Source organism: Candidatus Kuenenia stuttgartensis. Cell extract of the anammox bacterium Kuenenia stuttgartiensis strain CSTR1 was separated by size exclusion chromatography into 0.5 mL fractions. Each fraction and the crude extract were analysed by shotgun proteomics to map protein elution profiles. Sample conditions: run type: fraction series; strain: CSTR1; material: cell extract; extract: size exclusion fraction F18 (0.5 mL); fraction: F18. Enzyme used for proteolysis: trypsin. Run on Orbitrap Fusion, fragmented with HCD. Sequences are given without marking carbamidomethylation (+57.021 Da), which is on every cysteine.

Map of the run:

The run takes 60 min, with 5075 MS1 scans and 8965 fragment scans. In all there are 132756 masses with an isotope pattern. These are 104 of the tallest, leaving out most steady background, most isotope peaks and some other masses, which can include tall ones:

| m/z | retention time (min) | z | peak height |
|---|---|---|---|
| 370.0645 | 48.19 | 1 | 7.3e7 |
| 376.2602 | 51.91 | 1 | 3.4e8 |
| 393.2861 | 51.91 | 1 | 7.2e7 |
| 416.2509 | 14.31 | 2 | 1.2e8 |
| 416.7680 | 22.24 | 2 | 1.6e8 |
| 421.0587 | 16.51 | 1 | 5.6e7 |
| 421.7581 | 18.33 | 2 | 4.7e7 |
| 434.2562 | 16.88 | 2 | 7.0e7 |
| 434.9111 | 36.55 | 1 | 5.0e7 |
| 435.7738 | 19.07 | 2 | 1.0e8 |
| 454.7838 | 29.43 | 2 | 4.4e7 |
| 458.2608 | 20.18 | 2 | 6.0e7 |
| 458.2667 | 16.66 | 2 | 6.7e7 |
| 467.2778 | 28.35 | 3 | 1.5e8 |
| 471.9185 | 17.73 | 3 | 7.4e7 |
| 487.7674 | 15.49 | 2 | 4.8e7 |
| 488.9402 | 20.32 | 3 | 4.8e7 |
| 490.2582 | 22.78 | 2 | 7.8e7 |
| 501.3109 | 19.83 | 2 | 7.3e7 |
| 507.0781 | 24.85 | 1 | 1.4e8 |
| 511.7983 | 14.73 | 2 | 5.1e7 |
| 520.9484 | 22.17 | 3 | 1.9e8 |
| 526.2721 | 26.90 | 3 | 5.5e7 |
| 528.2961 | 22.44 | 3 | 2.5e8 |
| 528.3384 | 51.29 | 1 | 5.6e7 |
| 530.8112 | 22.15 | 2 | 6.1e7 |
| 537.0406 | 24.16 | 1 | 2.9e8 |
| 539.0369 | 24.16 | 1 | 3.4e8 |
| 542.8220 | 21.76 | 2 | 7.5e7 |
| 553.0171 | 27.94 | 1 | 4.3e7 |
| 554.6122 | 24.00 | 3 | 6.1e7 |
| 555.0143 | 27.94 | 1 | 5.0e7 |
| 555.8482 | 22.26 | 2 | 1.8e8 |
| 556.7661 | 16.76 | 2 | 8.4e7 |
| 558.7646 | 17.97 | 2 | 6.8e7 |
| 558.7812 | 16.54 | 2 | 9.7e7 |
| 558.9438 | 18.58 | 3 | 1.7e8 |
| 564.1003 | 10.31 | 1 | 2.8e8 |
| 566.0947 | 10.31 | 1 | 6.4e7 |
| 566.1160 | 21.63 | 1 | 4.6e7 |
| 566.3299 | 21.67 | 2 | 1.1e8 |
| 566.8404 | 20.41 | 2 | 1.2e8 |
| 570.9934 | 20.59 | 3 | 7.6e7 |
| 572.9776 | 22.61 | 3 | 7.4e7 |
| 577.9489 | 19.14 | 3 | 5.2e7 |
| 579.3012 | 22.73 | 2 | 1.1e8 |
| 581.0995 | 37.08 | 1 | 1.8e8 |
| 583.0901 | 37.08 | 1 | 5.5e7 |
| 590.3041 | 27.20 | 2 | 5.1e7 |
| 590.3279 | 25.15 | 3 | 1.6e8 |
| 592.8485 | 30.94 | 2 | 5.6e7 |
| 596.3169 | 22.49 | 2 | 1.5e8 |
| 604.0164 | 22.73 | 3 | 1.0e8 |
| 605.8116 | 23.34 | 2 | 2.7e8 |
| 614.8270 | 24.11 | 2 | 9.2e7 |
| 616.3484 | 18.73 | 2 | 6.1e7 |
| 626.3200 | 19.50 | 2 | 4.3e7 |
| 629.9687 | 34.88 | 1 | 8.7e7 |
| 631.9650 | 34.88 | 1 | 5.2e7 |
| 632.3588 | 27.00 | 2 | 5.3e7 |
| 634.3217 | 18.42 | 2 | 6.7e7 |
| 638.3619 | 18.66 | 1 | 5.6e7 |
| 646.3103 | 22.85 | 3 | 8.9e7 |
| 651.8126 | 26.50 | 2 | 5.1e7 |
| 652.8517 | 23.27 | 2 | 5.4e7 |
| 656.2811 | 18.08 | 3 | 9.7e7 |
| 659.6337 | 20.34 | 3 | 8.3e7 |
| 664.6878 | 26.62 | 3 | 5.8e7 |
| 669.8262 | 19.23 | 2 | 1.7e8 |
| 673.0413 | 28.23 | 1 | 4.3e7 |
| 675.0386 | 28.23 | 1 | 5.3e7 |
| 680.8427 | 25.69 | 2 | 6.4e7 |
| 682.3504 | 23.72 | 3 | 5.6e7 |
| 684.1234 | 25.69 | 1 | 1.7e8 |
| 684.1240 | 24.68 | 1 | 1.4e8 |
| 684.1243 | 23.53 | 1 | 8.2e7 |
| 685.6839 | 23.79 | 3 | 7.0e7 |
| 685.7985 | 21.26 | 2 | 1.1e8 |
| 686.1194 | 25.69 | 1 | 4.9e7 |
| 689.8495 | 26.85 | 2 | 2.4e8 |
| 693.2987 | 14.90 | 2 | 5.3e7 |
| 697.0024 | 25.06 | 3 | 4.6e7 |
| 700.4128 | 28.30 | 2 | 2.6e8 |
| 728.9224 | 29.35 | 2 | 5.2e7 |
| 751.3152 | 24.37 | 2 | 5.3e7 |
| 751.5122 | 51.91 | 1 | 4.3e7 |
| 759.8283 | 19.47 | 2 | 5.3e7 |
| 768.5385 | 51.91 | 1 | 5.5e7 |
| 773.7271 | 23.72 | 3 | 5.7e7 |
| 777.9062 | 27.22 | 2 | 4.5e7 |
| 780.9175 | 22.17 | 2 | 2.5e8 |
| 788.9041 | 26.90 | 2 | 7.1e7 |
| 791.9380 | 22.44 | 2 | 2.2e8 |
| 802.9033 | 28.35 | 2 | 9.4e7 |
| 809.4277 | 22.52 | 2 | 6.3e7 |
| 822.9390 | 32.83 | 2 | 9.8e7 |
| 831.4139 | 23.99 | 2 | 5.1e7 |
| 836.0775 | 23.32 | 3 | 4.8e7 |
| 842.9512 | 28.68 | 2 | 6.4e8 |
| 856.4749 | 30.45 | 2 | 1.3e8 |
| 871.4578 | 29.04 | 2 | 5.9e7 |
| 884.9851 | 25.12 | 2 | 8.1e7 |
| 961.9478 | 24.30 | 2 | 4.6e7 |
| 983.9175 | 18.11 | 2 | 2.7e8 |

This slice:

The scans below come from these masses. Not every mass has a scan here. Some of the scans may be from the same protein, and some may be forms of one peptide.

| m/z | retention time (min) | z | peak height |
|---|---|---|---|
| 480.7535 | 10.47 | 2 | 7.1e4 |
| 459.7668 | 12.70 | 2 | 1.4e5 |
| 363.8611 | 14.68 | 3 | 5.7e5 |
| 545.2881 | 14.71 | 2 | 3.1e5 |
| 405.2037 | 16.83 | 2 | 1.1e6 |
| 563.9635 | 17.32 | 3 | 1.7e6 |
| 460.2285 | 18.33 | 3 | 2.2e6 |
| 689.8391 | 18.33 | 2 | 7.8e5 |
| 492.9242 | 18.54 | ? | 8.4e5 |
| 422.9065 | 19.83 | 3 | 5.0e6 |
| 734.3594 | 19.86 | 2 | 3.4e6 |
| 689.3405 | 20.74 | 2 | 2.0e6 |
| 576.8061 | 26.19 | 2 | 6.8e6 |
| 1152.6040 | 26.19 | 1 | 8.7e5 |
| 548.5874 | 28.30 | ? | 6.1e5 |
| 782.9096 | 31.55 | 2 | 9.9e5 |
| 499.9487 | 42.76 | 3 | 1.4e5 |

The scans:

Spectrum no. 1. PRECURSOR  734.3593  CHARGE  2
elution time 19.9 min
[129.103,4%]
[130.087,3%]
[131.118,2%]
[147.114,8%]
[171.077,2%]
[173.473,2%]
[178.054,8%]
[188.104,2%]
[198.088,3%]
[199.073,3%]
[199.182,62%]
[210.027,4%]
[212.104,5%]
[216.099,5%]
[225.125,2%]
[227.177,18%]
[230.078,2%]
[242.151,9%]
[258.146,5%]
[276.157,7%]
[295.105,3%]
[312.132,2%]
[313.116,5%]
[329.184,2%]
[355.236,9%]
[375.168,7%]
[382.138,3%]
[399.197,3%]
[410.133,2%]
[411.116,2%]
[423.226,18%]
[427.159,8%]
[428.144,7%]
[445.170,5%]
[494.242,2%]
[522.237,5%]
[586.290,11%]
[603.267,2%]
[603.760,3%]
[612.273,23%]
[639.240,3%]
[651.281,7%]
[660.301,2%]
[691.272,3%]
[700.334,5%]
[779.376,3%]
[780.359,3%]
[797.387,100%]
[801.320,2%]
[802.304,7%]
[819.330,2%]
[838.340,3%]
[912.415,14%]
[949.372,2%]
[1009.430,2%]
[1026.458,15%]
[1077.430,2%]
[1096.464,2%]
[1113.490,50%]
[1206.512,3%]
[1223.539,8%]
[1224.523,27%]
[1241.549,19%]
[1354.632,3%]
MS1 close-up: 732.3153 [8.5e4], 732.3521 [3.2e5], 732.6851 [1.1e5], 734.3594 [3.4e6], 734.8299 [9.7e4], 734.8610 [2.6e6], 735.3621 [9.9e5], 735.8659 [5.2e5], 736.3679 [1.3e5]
Leading candidate: IIQSNDPNYFEK (confidence 99%)
Source protein: Inositol-1-monophosphatase (suhB, A0A6G7GMG4, Kuenenia stuttgartiensis)
Peaks accounted for: {"y1-H2O": 129.103, "y1-NH3": 130.087, "y1": 147.114, "QS-CO internal": 188.104, "QS-H2O internal": 198.088, "a2": 199.182, "PN internal": 212.104, "QS internal": 216.099, "b2": 227.177, "ND internal": 230.078, "IQ internal": 242.151, "y2-H2O": 258.146, "y2": 276.157, "IQS internal": 329.184, "b3": 355.236, "PNY internal": 375.168, "y6++": 399.197, "y3": 423.226, "QSND internal": 445.170, "PNYF internal": 522.237, "y4": 586.290, "y10-H2O++": 612.273, "PNYFE internal": 651.281, "y5": 700.334, "y6-H2O": 779.376, "y6-NH3": 780.359, "y6": 797.387, "y7": 912.415, "y8-NH3": 1009.430, "y8": 1026.458, "y9-NH3": 1096.464, "y9": 1113.490, "y10-H2O": 1223.539, "y10-NH3": 1224.523, "y10": 1241.549, "y11": 1354.632}

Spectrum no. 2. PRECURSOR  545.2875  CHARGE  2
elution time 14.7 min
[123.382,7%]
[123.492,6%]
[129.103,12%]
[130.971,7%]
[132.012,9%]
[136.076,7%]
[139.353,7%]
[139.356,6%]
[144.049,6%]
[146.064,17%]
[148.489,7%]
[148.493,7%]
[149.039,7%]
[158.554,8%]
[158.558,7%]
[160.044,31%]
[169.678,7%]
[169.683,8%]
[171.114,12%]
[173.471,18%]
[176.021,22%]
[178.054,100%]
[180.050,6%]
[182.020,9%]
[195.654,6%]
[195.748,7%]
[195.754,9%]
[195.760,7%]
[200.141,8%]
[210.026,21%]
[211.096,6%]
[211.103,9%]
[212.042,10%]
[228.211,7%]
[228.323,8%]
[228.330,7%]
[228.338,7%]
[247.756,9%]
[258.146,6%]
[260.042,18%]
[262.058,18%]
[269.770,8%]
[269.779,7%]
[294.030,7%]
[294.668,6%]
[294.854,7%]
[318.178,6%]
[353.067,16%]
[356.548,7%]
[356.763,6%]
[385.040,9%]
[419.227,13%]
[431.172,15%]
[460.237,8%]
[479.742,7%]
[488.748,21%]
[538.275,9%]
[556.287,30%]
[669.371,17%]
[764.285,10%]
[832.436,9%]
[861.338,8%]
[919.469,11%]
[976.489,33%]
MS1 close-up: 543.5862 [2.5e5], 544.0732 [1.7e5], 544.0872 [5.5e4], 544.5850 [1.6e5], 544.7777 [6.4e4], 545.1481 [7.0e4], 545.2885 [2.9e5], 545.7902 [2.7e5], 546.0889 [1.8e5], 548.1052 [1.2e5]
Leading candidate: IGSYIHTNGK (confidence 99%)
Source protein: Elongation factor Ts (tsf, Q1Q2J4, Kuenenia stuttgartiensis)
Peaks accounted for: {"y1-H2O": 129.103, "imm Y": 136.076, "b2": 171.114, "b3": 258.146, "y3": 318.178, "y4": 419.227, "y8++": 460.237, "y9-H2O++": 479.742, "y9++": 488.748, "y5-H2O": 538.275, "y5": 556.287, "y6": 669.371, "y7": 832.436, "y8": 919.469, "y9": 976.489}

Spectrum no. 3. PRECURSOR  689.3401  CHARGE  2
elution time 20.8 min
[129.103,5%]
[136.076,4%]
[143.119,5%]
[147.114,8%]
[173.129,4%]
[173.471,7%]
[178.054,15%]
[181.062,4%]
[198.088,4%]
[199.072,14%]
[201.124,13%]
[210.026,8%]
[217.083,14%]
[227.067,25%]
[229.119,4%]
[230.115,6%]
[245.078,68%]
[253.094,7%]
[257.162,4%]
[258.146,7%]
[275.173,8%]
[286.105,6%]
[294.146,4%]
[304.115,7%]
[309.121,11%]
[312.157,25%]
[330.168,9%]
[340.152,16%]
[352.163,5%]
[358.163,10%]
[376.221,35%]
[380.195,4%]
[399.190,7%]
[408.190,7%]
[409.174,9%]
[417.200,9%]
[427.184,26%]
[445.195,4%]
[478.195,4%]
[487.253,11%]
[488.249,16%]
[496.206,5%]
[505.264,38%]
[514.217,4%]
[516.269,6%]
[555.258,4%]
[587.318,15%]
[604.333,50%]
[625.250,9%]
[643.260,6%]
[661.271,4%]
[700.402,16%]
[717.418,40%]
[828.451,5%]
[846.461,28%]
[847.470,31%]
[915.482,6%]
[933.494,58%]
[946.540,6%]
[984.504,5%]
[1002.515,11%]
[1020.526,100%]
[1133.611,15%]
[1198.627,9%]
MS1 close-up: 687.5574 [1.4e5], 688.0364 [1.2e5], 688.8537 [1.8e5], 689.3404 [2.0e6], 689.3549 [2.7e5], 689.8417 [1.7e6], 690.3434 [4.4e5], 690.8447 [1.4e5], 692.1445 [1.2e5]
Leading candidate: EDISSEIVETQK (confidence 99%)
Source protein: Elongation factor Ts (tsf, Q1Q2J4, Kuenenia stuttgartiensis)
Peaks accounted for: {"y1-H2O": 129.103, "y1": 147.114, "IS-CO internal": 173.129, "IS internal": 201.124, "a2": 217.083, "b2-H2O": 227.067, "DI internal": 229.119, "TQ internal": 230.115, "b2": 245.078, "y2-H2O": 257.162, "y2-NH3": 258.146, "y2": 275.173, "SSE-H2O internal": 286.105, "SSE internal": 304.115, "a3": 330.168, "b3-H2O": 340.152, "b3": 358.163, "y3": 376.221, "a4": 417.200, "b4-H2O": 427.184, "b4": 445.195, "y4-H2O": 487.253, "y4": 505.264, "b5-H2O": 514.217, "y5": 604.333, "b6-H2O": 643.260, "b6": 661.271, "y6": 717.418, "y7-H2O": 828.451, "y7": 846.461, "y7 13C": 847.470, "y8-H2O": 915.482, "y8": 933.494, "y9-H2O": 1002.515, "y9": 1020.526, "y10": 1133.611}

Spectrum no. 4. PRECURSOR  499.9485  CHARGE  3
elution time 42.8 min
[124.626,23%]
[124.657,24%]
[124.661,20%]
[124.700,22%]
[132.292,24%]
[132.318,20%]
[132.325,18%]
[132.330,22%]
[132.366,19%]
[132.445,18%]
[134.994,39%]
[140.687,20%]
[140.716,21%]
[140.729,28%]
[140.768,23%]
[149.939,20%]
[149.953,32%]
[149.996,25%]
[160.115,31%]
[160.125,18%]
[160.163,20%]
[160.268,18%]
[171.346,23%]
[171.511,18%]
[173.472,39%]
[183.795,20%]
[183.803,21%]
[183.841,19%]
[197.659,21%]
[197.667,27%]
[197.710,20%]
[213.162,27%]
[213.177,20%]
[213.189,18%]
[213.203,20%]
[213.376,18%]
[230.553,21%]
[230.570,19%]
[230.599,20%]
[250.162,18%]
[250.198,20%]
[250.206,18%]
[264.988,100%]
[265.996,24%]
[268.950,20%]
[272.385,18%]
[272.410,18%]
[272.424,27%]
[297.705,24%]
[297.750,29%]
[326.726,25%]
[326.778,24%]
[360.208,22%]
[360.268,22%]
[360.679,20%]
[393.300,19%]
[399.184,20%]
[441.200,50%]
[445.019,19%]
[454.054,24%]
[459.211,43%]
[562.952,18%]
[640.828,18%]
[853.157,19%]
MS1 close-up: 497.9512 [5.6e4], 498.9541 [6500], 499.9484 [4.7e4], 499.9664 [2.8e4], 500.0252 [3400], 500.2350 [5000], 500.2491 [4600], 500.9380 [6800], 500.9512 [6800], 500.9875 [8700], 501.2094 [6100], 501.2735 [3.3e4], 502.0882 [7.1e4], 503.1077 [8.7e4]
Leading candidate: no peptide assigned

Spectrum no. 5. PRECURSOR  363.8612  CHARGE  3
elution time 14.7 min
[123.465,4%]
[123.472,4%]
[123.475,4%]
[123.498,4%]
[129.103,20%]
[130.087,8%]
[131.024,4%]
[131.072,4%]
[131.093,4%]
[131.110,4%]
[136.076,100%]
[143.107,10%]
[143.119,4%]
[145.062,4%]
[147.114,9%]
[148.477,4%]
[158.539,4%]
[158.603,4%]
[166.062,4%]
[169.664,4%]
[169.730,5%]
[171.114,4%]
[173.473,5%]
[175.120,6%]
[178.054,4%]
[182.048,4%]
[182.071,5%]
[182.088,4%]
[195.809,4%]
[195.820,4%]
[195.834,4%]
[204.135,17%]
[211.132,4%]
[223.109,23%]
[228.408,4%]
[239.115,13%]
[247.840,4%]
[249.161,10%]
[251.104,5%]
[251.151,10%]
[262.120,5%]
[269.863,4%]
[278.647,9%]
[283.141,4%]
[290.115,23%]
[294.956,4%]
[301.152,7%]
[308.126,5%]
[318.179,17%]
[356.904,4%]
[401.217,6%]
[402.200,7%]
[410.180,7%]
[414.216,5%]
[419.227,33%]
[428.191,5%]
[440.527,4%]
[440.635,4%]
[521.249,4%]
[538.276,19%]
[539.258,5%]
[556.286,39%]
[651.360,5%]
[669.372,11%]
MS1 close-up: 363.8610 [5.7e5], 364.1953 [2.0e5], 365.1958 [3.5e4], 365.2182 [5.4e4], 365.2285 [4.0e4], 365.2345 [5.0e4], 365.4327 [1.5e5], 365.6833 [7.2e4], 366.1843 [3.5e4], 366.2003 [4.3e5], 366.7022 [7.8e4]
Same neutral mass as scan 2, in a different charge state and at about the same time. Recurring here: that scan's b2, y3, y4, y5 and y6.
Leading candidate: IGSYIHTNGK (confidence 99%)
Source protein: Elongation factor Ts (tsf, Q1Q2J4, Kuenenia stuttgartiensis)
Peaks accounted for: {"y1-H2O": 129.103, "y1-NH3": 130.087, "imm Y": 136.076, "a2": 143.119, "GS internal": 145.062, "y1": 147.114, "b2": 171.114, "y2": 204.135, "SY-CO internal": 223.109, "HT internal": 239.115, "SY internal": 251.104, "IH internal": 251.151, "y5++": 278.647, "GSY-H2O internal": 290.115, "y3-NH3": 301.152, "GSY internal": 308.126, "y3": 318.179, "y4-H2O": 401.217, "y4-NH3": 402.200, "HTNG internal": 410.180, "YIH internal": 414.216, "y4": 419.227, "y5-H2O": 538.276, "y5-NH3": 539.258, "y5": 556.286, "y6-H2O": 651.360, "y6": 669.372}

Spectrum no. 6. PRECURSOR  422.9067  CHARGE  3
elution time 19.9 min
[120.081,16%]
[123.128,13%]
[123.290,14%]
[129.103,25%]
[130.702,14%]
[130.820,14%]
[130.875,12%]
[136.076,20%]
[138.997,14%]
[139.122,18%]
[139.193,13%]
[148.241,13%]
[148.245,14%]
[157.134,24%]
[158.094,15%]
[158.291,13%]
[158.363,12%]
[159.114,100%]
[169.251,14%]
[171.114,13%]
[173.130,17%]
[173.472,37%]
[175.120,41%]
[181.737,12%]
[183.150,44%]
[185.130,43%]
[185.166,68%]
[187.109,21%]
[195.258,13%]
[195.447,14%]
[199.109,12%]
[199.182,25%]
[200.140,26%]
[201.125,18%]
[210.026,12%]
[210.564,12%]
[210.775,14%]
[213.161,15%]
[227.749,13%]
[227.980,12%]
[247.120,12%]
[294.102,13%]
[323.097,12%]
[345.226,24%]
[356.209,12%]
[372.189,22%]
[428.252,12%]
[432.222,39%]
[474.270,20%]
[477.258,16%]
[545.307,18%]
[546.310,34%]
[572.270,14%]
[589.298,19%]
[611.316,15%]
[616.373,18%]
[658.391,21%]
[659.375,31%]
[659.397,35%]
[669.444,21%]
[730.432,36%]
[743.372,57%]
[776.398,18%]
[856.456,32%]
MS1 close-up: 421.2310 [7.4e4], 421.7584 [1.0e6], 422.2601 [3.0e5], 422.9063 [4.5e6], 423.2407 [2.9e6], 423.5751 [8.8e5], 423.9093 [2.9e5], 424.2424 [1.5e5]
Leading candidate: none found

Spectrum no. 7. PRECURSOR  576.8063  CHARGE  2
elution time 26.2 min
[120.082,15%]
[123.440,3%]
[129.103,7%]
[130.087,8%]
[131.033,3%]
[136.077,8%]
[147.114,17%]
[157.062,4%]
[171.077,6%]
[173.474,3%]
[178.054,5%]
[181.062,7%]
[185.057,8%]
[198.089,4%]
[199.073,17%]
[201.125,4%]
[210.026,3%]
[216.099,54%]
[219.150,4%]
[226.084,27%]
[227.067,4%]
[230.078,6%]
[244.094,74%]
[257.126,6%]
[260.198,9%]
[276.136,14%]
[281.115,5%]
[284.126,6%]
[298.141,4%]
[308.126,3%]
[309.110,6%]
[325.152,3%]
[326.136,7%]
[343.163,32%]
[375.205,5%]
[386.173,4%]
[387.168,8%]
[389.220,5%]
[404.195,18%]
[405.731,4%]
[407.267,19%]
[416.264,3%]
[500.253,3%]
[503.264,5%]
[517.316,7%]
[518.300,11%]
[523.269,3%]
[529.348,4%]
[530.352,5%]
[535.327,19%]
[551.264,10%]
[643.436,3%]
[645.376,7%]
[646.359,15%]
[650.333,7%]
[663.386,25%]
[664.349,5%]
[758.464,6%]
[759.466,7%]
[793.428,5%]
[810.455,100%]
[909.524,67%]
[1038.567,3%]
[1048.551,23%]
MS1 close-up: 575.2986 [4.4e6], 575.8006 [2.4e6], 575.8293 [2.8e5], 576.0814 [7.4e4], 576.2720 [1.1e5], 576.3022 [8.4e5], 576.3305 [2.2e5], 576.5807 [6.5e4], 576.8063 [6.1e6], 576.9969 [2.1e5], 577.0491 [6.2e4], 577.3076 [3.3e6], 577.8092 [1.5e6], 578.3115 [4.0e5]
Leading candidate: NEVFQQFLK (confidence 99%)
Source protein: Elongation factor Ts (tsf, Q1Q2J4, Kuenenia stuttgartiensis)
Peaks accounted for: {"imm F": 120.082, "y1-H2O": 129.103, "y1-NH3": 130.087, "y1": 147.114, "a2": 216.099, "b2-H2O": 226.084, "b2-NH3": 227.067, "b2": 244.094, "QQ internal": 257.126, "y2": 260.198, "FQ internal": 276.136, "b3-H2O": 325.152, "b3-NH3": 326.136, "b3": 343.163, "VFQ internal": 375.205, "QFL internal": 389.220, "FQQ internal": 404.195, "y6++": 405.731, "y3": 407.267, "VFQQ internal": 503.264, "y4-H2O": 517.316, "y4-NH3": 518.300, "y4": 535.327, "FQQF internal": 551.264, "y5-NH3": 646.359, "y5": 663.386, "y6-NH3": 793.428, "y6": 810.455, "y7": 909.524, "y8": 1038.567}

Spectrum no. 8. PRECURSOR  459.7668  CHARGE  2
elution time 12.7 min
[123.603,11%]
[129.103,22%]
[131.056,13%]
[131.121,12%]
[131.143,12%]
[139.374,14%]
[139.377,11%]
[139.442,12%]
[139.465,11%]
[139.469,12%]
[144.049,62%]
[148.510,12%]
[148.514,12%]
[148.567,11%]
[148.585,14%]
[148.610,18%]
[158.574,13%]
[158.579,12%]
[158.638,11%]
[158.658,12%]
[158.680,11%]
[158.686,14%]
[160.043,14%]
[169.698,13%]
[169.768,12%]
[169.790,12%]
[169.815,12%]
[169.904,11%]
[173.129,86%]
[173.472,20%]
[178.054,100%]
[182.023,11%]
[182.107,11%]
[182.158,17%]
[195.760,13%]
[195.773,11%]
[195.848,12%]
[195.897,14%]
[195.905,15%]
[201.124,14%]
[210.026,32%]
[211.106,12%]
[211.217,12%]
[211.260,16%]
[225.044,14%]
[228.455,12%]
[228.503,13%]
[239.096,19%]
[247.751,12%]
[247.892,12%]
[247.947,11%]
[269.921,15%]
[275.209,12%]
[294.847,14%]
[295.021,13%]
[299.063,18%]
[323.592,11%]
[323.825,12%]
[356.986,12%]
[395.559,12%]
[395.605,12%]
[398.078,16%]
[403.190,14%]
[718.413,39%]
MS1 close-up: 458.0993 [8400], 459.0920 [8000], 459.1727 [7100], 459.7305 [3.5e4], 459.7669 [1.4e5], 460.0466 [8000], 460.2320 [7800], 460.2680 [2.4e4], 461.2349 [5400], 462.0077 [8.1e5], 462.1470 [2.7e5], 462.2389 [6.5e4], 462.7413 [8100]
Leading candidate: SLNTDIKK (confidence 70%)
Source protein: Putative octaprenyl diphosphate synthase (IspB, Q1Q7B3, Kuenenia stuttgartiensis), if the peptide is right
Peaks accounted for: {"y1-H2O": 129.103, "a2": 173.129, "b2": 201.124, "y2": 275.209, "y6": 718.413}

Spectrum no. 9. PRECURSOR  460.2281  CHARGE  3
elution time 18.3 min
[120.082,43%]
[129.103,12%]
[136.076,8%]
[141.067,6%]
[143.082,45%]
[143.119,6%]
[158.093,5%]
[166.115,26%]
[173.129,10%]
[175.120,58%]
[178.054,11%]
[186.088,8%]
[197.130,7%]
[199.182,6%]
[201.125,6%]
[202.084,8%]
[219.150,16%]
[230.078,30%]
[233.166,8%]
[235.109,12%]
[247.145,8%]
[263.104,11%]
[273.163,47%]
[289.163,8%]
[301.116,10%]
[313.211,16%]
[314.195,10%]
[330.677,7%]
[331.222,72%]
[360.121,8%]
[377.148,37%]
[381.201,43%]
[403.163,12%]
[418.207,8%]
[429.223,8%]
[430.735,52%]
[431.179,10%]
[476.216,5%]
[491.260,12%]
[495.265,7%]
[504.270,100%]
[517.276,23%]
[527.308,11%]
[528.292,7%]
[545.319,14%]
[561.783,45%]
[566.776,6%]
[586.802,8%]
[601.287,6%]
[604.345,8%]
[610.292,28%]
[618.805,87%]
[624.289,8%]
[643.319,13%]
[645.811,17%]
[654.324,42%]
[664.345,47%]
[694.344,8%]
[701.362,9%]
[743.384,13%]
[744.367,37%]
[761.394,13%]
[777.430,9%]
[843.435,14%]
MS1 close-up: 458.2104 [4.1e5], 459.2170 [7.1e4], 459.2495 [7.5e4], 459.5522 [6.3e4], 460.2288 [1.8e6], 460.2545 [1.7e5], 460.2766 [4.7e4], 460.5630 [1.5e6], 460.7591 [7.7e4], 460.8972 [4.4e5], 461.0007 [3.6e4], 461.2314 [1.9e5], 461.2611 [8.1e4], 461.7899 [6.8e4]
Leading candidate: AANDFVTDVDRR (confidence 99%)
Source protein: Inositol-1-monophosphatase (suhB, A0A6G7GMG4, Kuenenia stuttgartiensis)
Peaks accounted for: {"imm F": 120.082, "b2": 143.082, "y1-NH3": 158.093, "y2++": 166.115, "VT-CO internal": 173.129, "y1": 175.120, "AN internal": 186.088, "VT internal": 201.125, "ND-CO internal": 202.084, "FV-CO internal": 219.150, "ND internal": 230.078, "DF-CO internal": 235.109, "FV internal": 247.145, "DF internal": 263.104, "y4++": 273.163, "AND internal": 301.116, "y2-H2O": 313.211, "y2-NH3": 314.195, "y5++": 330.677, "y2": 331.222, "NDF internal": 377.148, "y6++": 381.201, "y3-NH3": 429.223, "y7++": 430.735, "TDVD internal": 431.179, "NDFV internal": 476.216, "y8-H2O++": 495.265, "y8++": 504.270, "y4-H2O": 527.308, "y4-NH3": 528.292, "y4": 545.319, "y9++": 561.783, "y10-NH3++": 610.292, "y10++": 618.805, "y5-NH3": 643.319, "y11-NH3++": 645.811, "y11++": 654.324, "y6-H2O": 743.384, "y6-NH3": 744.367, "y6": 761.394, "y7-NH3": 843.435}
Likely also present: AAIFVENR (2+), giving y2 289.163, y3 418.207, y4 517.276, y5 664.345, y6 777.430

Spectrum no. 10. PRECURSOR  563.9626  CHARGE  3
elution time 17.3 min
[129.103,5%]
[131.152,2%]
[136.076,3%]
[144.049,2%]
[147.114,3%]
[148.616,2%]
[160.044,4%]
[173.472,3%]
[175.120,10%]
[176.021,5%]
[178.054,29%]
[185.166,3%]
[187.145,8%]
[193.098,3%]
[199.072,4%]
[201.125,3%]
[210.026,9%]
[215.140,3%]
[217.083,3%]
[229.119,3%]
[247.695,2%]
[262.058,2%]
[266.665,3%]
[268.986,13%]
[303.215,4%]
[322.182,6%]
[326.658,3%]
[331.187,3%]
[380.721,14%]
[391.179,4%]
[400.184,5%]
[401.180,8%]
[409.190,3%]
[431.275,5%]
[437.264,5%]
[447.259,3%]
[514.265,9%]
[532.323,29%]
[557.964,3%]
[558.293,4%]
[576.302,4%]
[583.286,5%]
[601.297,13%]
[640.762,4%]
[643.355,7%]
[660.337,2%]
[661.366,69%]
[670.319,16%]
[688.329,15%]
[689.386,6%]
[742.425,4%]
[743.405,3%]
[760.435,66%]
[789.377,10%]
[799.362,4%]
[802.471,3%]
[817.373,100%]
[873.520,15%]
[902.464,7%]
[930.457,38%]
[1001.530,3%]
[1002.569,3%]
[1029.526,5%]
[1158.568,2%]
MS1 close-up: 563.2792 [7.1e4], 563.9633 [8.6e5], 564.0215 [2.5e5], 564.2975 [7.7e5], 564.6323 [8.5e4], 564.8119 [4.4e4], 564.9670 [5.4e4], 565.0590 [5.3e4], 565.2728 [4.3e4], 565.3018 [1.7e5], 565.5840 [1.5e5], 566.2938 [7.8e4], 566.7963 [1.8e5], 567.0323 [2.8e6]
Leading candidate: REDISSEIVETQKR (confidence 99%)
Source protein: Elongation factor Ts (tsf, Q1Q2J4, Kuenenia stuttgartiensis)
Peaks accounted for: {"y1": 175.120, "SE-H2O internal": 199.072, "IS internal": 201.125, "SE internal": 217.083, "DI internal": 229.119, "y4++": 266.665, "y2": 303.215, "y5-H2O++": 322.182, "y5++": 331.187, "y6++": 380.721, "b7-H2O++": 400.184, "b3": 401.180, "b7++": 409.190, "y3": 431.275, "y7++": 437.264, "b4": 514.265, "y4": 532.323, "precursor-H2O+++": 557.964, "precursor-NH3+++": 558.293, "b5-H2O": 583.286, "b5": 601.297, "y5-H2O": 643.355, "a6": 660.337, "y5": 661.366, "b6-H2O": 670.319, "b6": 688.329, "y6-H2O": 742.425, "y6-NH3": 743.405, "y6": 760.435, "a7": 789.377, "b7-H2O": 799.362, "b7": 817.373, "y7": 873.520, "a8": 902.464, "b8": 930.457, "a9": 1001.530, "y8": 1002.569, "b9": 1029.526, "b10": 1158.568}

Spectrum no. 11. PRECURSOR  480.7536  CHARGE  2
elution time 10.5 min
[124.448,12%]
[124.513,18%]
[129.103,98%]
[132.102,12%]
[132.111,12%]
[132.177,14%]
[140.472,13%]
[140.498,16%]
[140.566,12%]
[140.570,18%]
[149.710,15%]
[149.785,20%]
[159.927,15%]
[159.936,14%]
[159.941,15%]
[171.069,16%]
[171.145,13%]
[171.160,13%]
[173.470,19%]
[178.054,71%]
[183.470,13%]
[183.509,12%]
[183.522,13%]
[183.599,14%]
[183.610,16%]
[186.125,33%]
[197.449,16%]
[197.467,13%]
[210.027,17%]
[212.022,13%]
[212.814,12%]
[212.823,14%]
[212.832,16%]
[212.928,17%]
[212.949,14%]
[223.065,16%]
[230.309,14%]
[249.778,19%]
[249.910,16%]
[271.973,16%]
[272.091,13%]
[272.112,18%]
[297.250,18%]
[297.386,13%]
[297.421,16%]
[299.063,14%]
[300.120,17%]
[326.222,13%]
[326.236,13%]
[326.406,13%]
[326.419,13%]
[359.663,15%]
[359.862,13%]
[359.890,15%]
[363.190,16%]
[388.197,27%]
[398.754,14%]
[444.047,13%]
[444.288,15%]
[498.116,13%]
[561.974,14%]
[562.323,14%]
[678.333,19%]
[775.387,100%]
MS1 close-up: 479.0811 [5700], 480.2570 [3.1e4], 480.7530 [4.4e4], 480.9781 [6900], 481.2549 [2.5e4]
Leading candidate: GKPSDISEK (confidence 90%)
Source protein: Elongation factor Ts (tsf, Q1Q2J4, Kuenenia stuttgartiensis)
Peaks accounted for: {"y1-H2O": 129.103, "b2": 186.125, "y3": 363.190, "y7++": 388.197, "y6": 678.333, "y7": 775.387}

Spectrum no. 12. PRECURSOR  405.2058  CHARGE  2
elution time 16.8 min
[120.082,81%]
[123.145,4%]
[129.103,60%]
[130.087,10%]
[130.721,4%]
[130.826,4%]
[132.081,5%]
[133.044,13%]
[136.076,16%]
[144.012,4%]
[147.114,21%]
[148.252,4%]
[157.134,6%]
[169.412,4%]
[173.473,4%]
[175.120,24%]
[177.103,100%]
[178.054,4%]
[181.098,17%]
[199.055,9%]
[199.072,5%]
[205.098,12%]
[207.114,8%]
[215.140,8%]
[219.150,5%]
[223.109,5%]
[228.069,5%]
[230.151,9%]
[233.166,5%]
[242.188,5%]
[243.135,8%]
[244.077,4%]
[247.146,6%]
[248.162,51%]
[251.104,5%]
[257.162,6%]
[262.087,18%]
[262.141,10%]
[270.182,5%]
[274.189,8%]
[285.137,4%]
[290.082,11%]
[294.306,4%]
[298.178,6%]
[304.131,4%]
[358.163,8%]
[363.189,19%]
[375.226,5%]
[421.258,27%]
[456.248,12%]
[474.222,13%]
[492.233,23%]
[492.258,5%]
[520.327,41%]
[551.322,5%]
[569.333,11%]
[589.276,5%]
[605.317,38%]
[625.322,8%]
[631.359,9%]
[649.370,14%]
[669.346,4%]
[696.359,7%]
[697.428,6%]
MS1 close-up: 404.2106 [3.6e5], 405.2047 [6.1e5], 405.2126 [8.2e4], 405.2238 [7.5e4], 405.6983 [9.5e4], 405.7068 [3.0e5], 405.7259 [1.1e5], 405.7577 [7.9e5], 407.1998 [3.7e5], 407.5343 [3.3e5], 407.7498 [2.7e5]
Leading candidate: GFIEDTK (confidence 99%)
Source protein: Elongation factor Ts (tsf, Q1Q2J4, Kuenenia stuttgartiensis)
Peaks accounted for: {"imm F": 120.082, "y1-H2O": 129.103, "y1-NH3": 130.087, "y1": 147.114, "a2": 177.103, "b2": 205.098, "IE-CO internal": 215.140, "y2-H2O": 230.151, "IE internal": 243.135, "y2": 248.162, "IED internal": 358.163, "y3": 363.189, "y4-H2O": 474.222, "y4": 492.233, "y5": 605.317}

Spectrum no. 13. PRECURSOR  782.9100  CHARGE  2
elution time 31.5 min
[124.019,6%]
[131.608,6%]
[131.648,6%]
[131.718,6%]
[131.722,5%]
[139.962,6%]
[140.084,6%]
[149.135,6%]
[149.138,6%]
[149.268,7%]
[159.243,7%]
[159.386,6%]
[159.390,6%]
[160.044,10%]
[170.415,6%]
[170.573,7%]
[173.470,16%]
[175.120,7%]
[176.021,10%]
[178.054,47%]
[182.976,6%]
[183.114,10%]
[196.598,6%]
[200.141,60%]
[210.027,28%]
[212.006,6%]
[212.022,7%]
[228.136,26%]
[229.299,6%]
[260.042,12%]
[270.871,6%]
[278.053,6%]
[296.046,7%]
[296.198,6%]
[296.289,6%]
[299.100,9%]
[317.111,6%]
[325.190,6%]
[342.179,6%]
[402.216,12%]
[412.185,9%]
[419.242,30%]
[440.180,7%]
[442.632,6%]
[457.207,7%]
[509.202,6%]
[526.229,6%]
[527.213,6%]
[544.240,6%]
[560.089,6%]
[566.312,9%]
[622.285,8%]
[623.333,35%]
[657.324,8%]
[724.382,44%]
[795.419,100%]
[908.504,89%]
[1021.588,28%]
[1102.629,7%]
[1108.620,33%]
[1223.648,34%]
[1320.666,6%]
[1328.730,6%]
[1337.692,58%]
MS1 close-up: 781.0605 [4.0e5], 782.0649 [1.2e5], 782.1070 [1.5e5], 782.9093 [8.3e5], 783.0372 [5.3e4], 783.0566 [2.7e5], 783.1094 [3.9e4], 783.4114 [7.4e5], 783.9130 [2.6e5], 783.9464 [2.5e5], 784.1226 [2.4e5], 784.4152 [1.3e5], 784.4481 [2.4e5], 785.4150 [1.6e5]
Leading candidate: NLNDSLIATGFPFR (confidence 99%)
Source protein: Inositol-1-monophosphatase (suhB, A0A6G7GMG4, Kuenenia stuttgartiensis)
Peaks accounted for: {"y1": 175.120, "a2": 200.141, "b2": 228.136, "NDS-H2O internal": 299.100, "NDS internal": 317.111, "b3": 342.179, "y3-NH3": 402.216, "y3": 419.242, "b4-NH3": 440.180, "b4": 457.207, "b5-H2O": 526.229, "b5-NH3": 527.213, "b5": 544.240, "y4": 566.312, "y5": 623.333, "b6": 657.324, "y6": 724.382, "y7": 795.419, "y8": 908.504, "y9": 1021.588, "y10": 1108.620, "y11": 1223.648, "y12-NH3": 1320.666, "y12": 1337.692}

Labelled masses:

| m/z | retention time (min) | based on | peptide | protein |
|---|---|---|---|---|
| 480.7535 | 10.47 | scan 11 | GKPSDISEK | tsf |
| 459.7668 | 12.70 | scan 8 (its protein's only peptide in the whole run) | SLNTDIKK (uncertain) | IspB, if the peptide is right (rests on one peptide) |
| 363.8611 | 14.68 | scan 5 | IGSYIHTNGK | tsf |
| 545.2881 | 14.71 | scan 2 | IGSYIHTNGK | tsf |
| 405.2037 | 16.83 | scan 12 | GFIEDTK | tsf |
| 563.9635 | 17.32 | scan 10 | REDISSEIVETQKR | tsf |
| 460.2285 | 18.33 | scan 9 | AANDFVTDVDRR | suhB |
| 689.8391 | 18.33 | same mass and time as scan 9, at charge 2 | AANDFVTDVDRR | suhB |
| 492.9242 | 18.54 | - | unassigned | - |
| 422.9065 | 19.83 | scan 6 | unassigned | - |
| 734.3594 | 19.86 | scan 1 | IIQSNDPNYFEK | suhB |
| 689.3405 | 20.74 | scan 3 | EDISSEIVETQK | tsf |
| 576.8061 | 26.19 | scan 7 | NEVFQQFLK | tsf |
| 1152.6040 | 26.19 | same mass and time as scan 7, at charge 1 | NEVFQQFLK | tsf |
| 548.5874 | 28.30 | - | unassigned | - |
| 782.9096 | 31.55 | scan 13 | NLNDSLIATGFPFR | suhB |
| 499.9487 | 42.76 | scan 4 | unassigned | - |

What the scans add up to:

- Scans 1, 9 and 13: 3 peptides of Inositol-1-monophosphatase (suhB, A0A6G7GMG4, Kuenenia stuttgartiensis). These scans cover residues 43-54, 154-167 and 263-274 of its 274 residues.
- Scans 2, 3, 5, 7, 10, 11 and 12: 6 peptides of Elongation factor Ts (tsf, Q1Q2J4, Kuenenia stuttgartiensis). These scans cover residues 60-69, 86-94 and 110-139 of its 195 residues.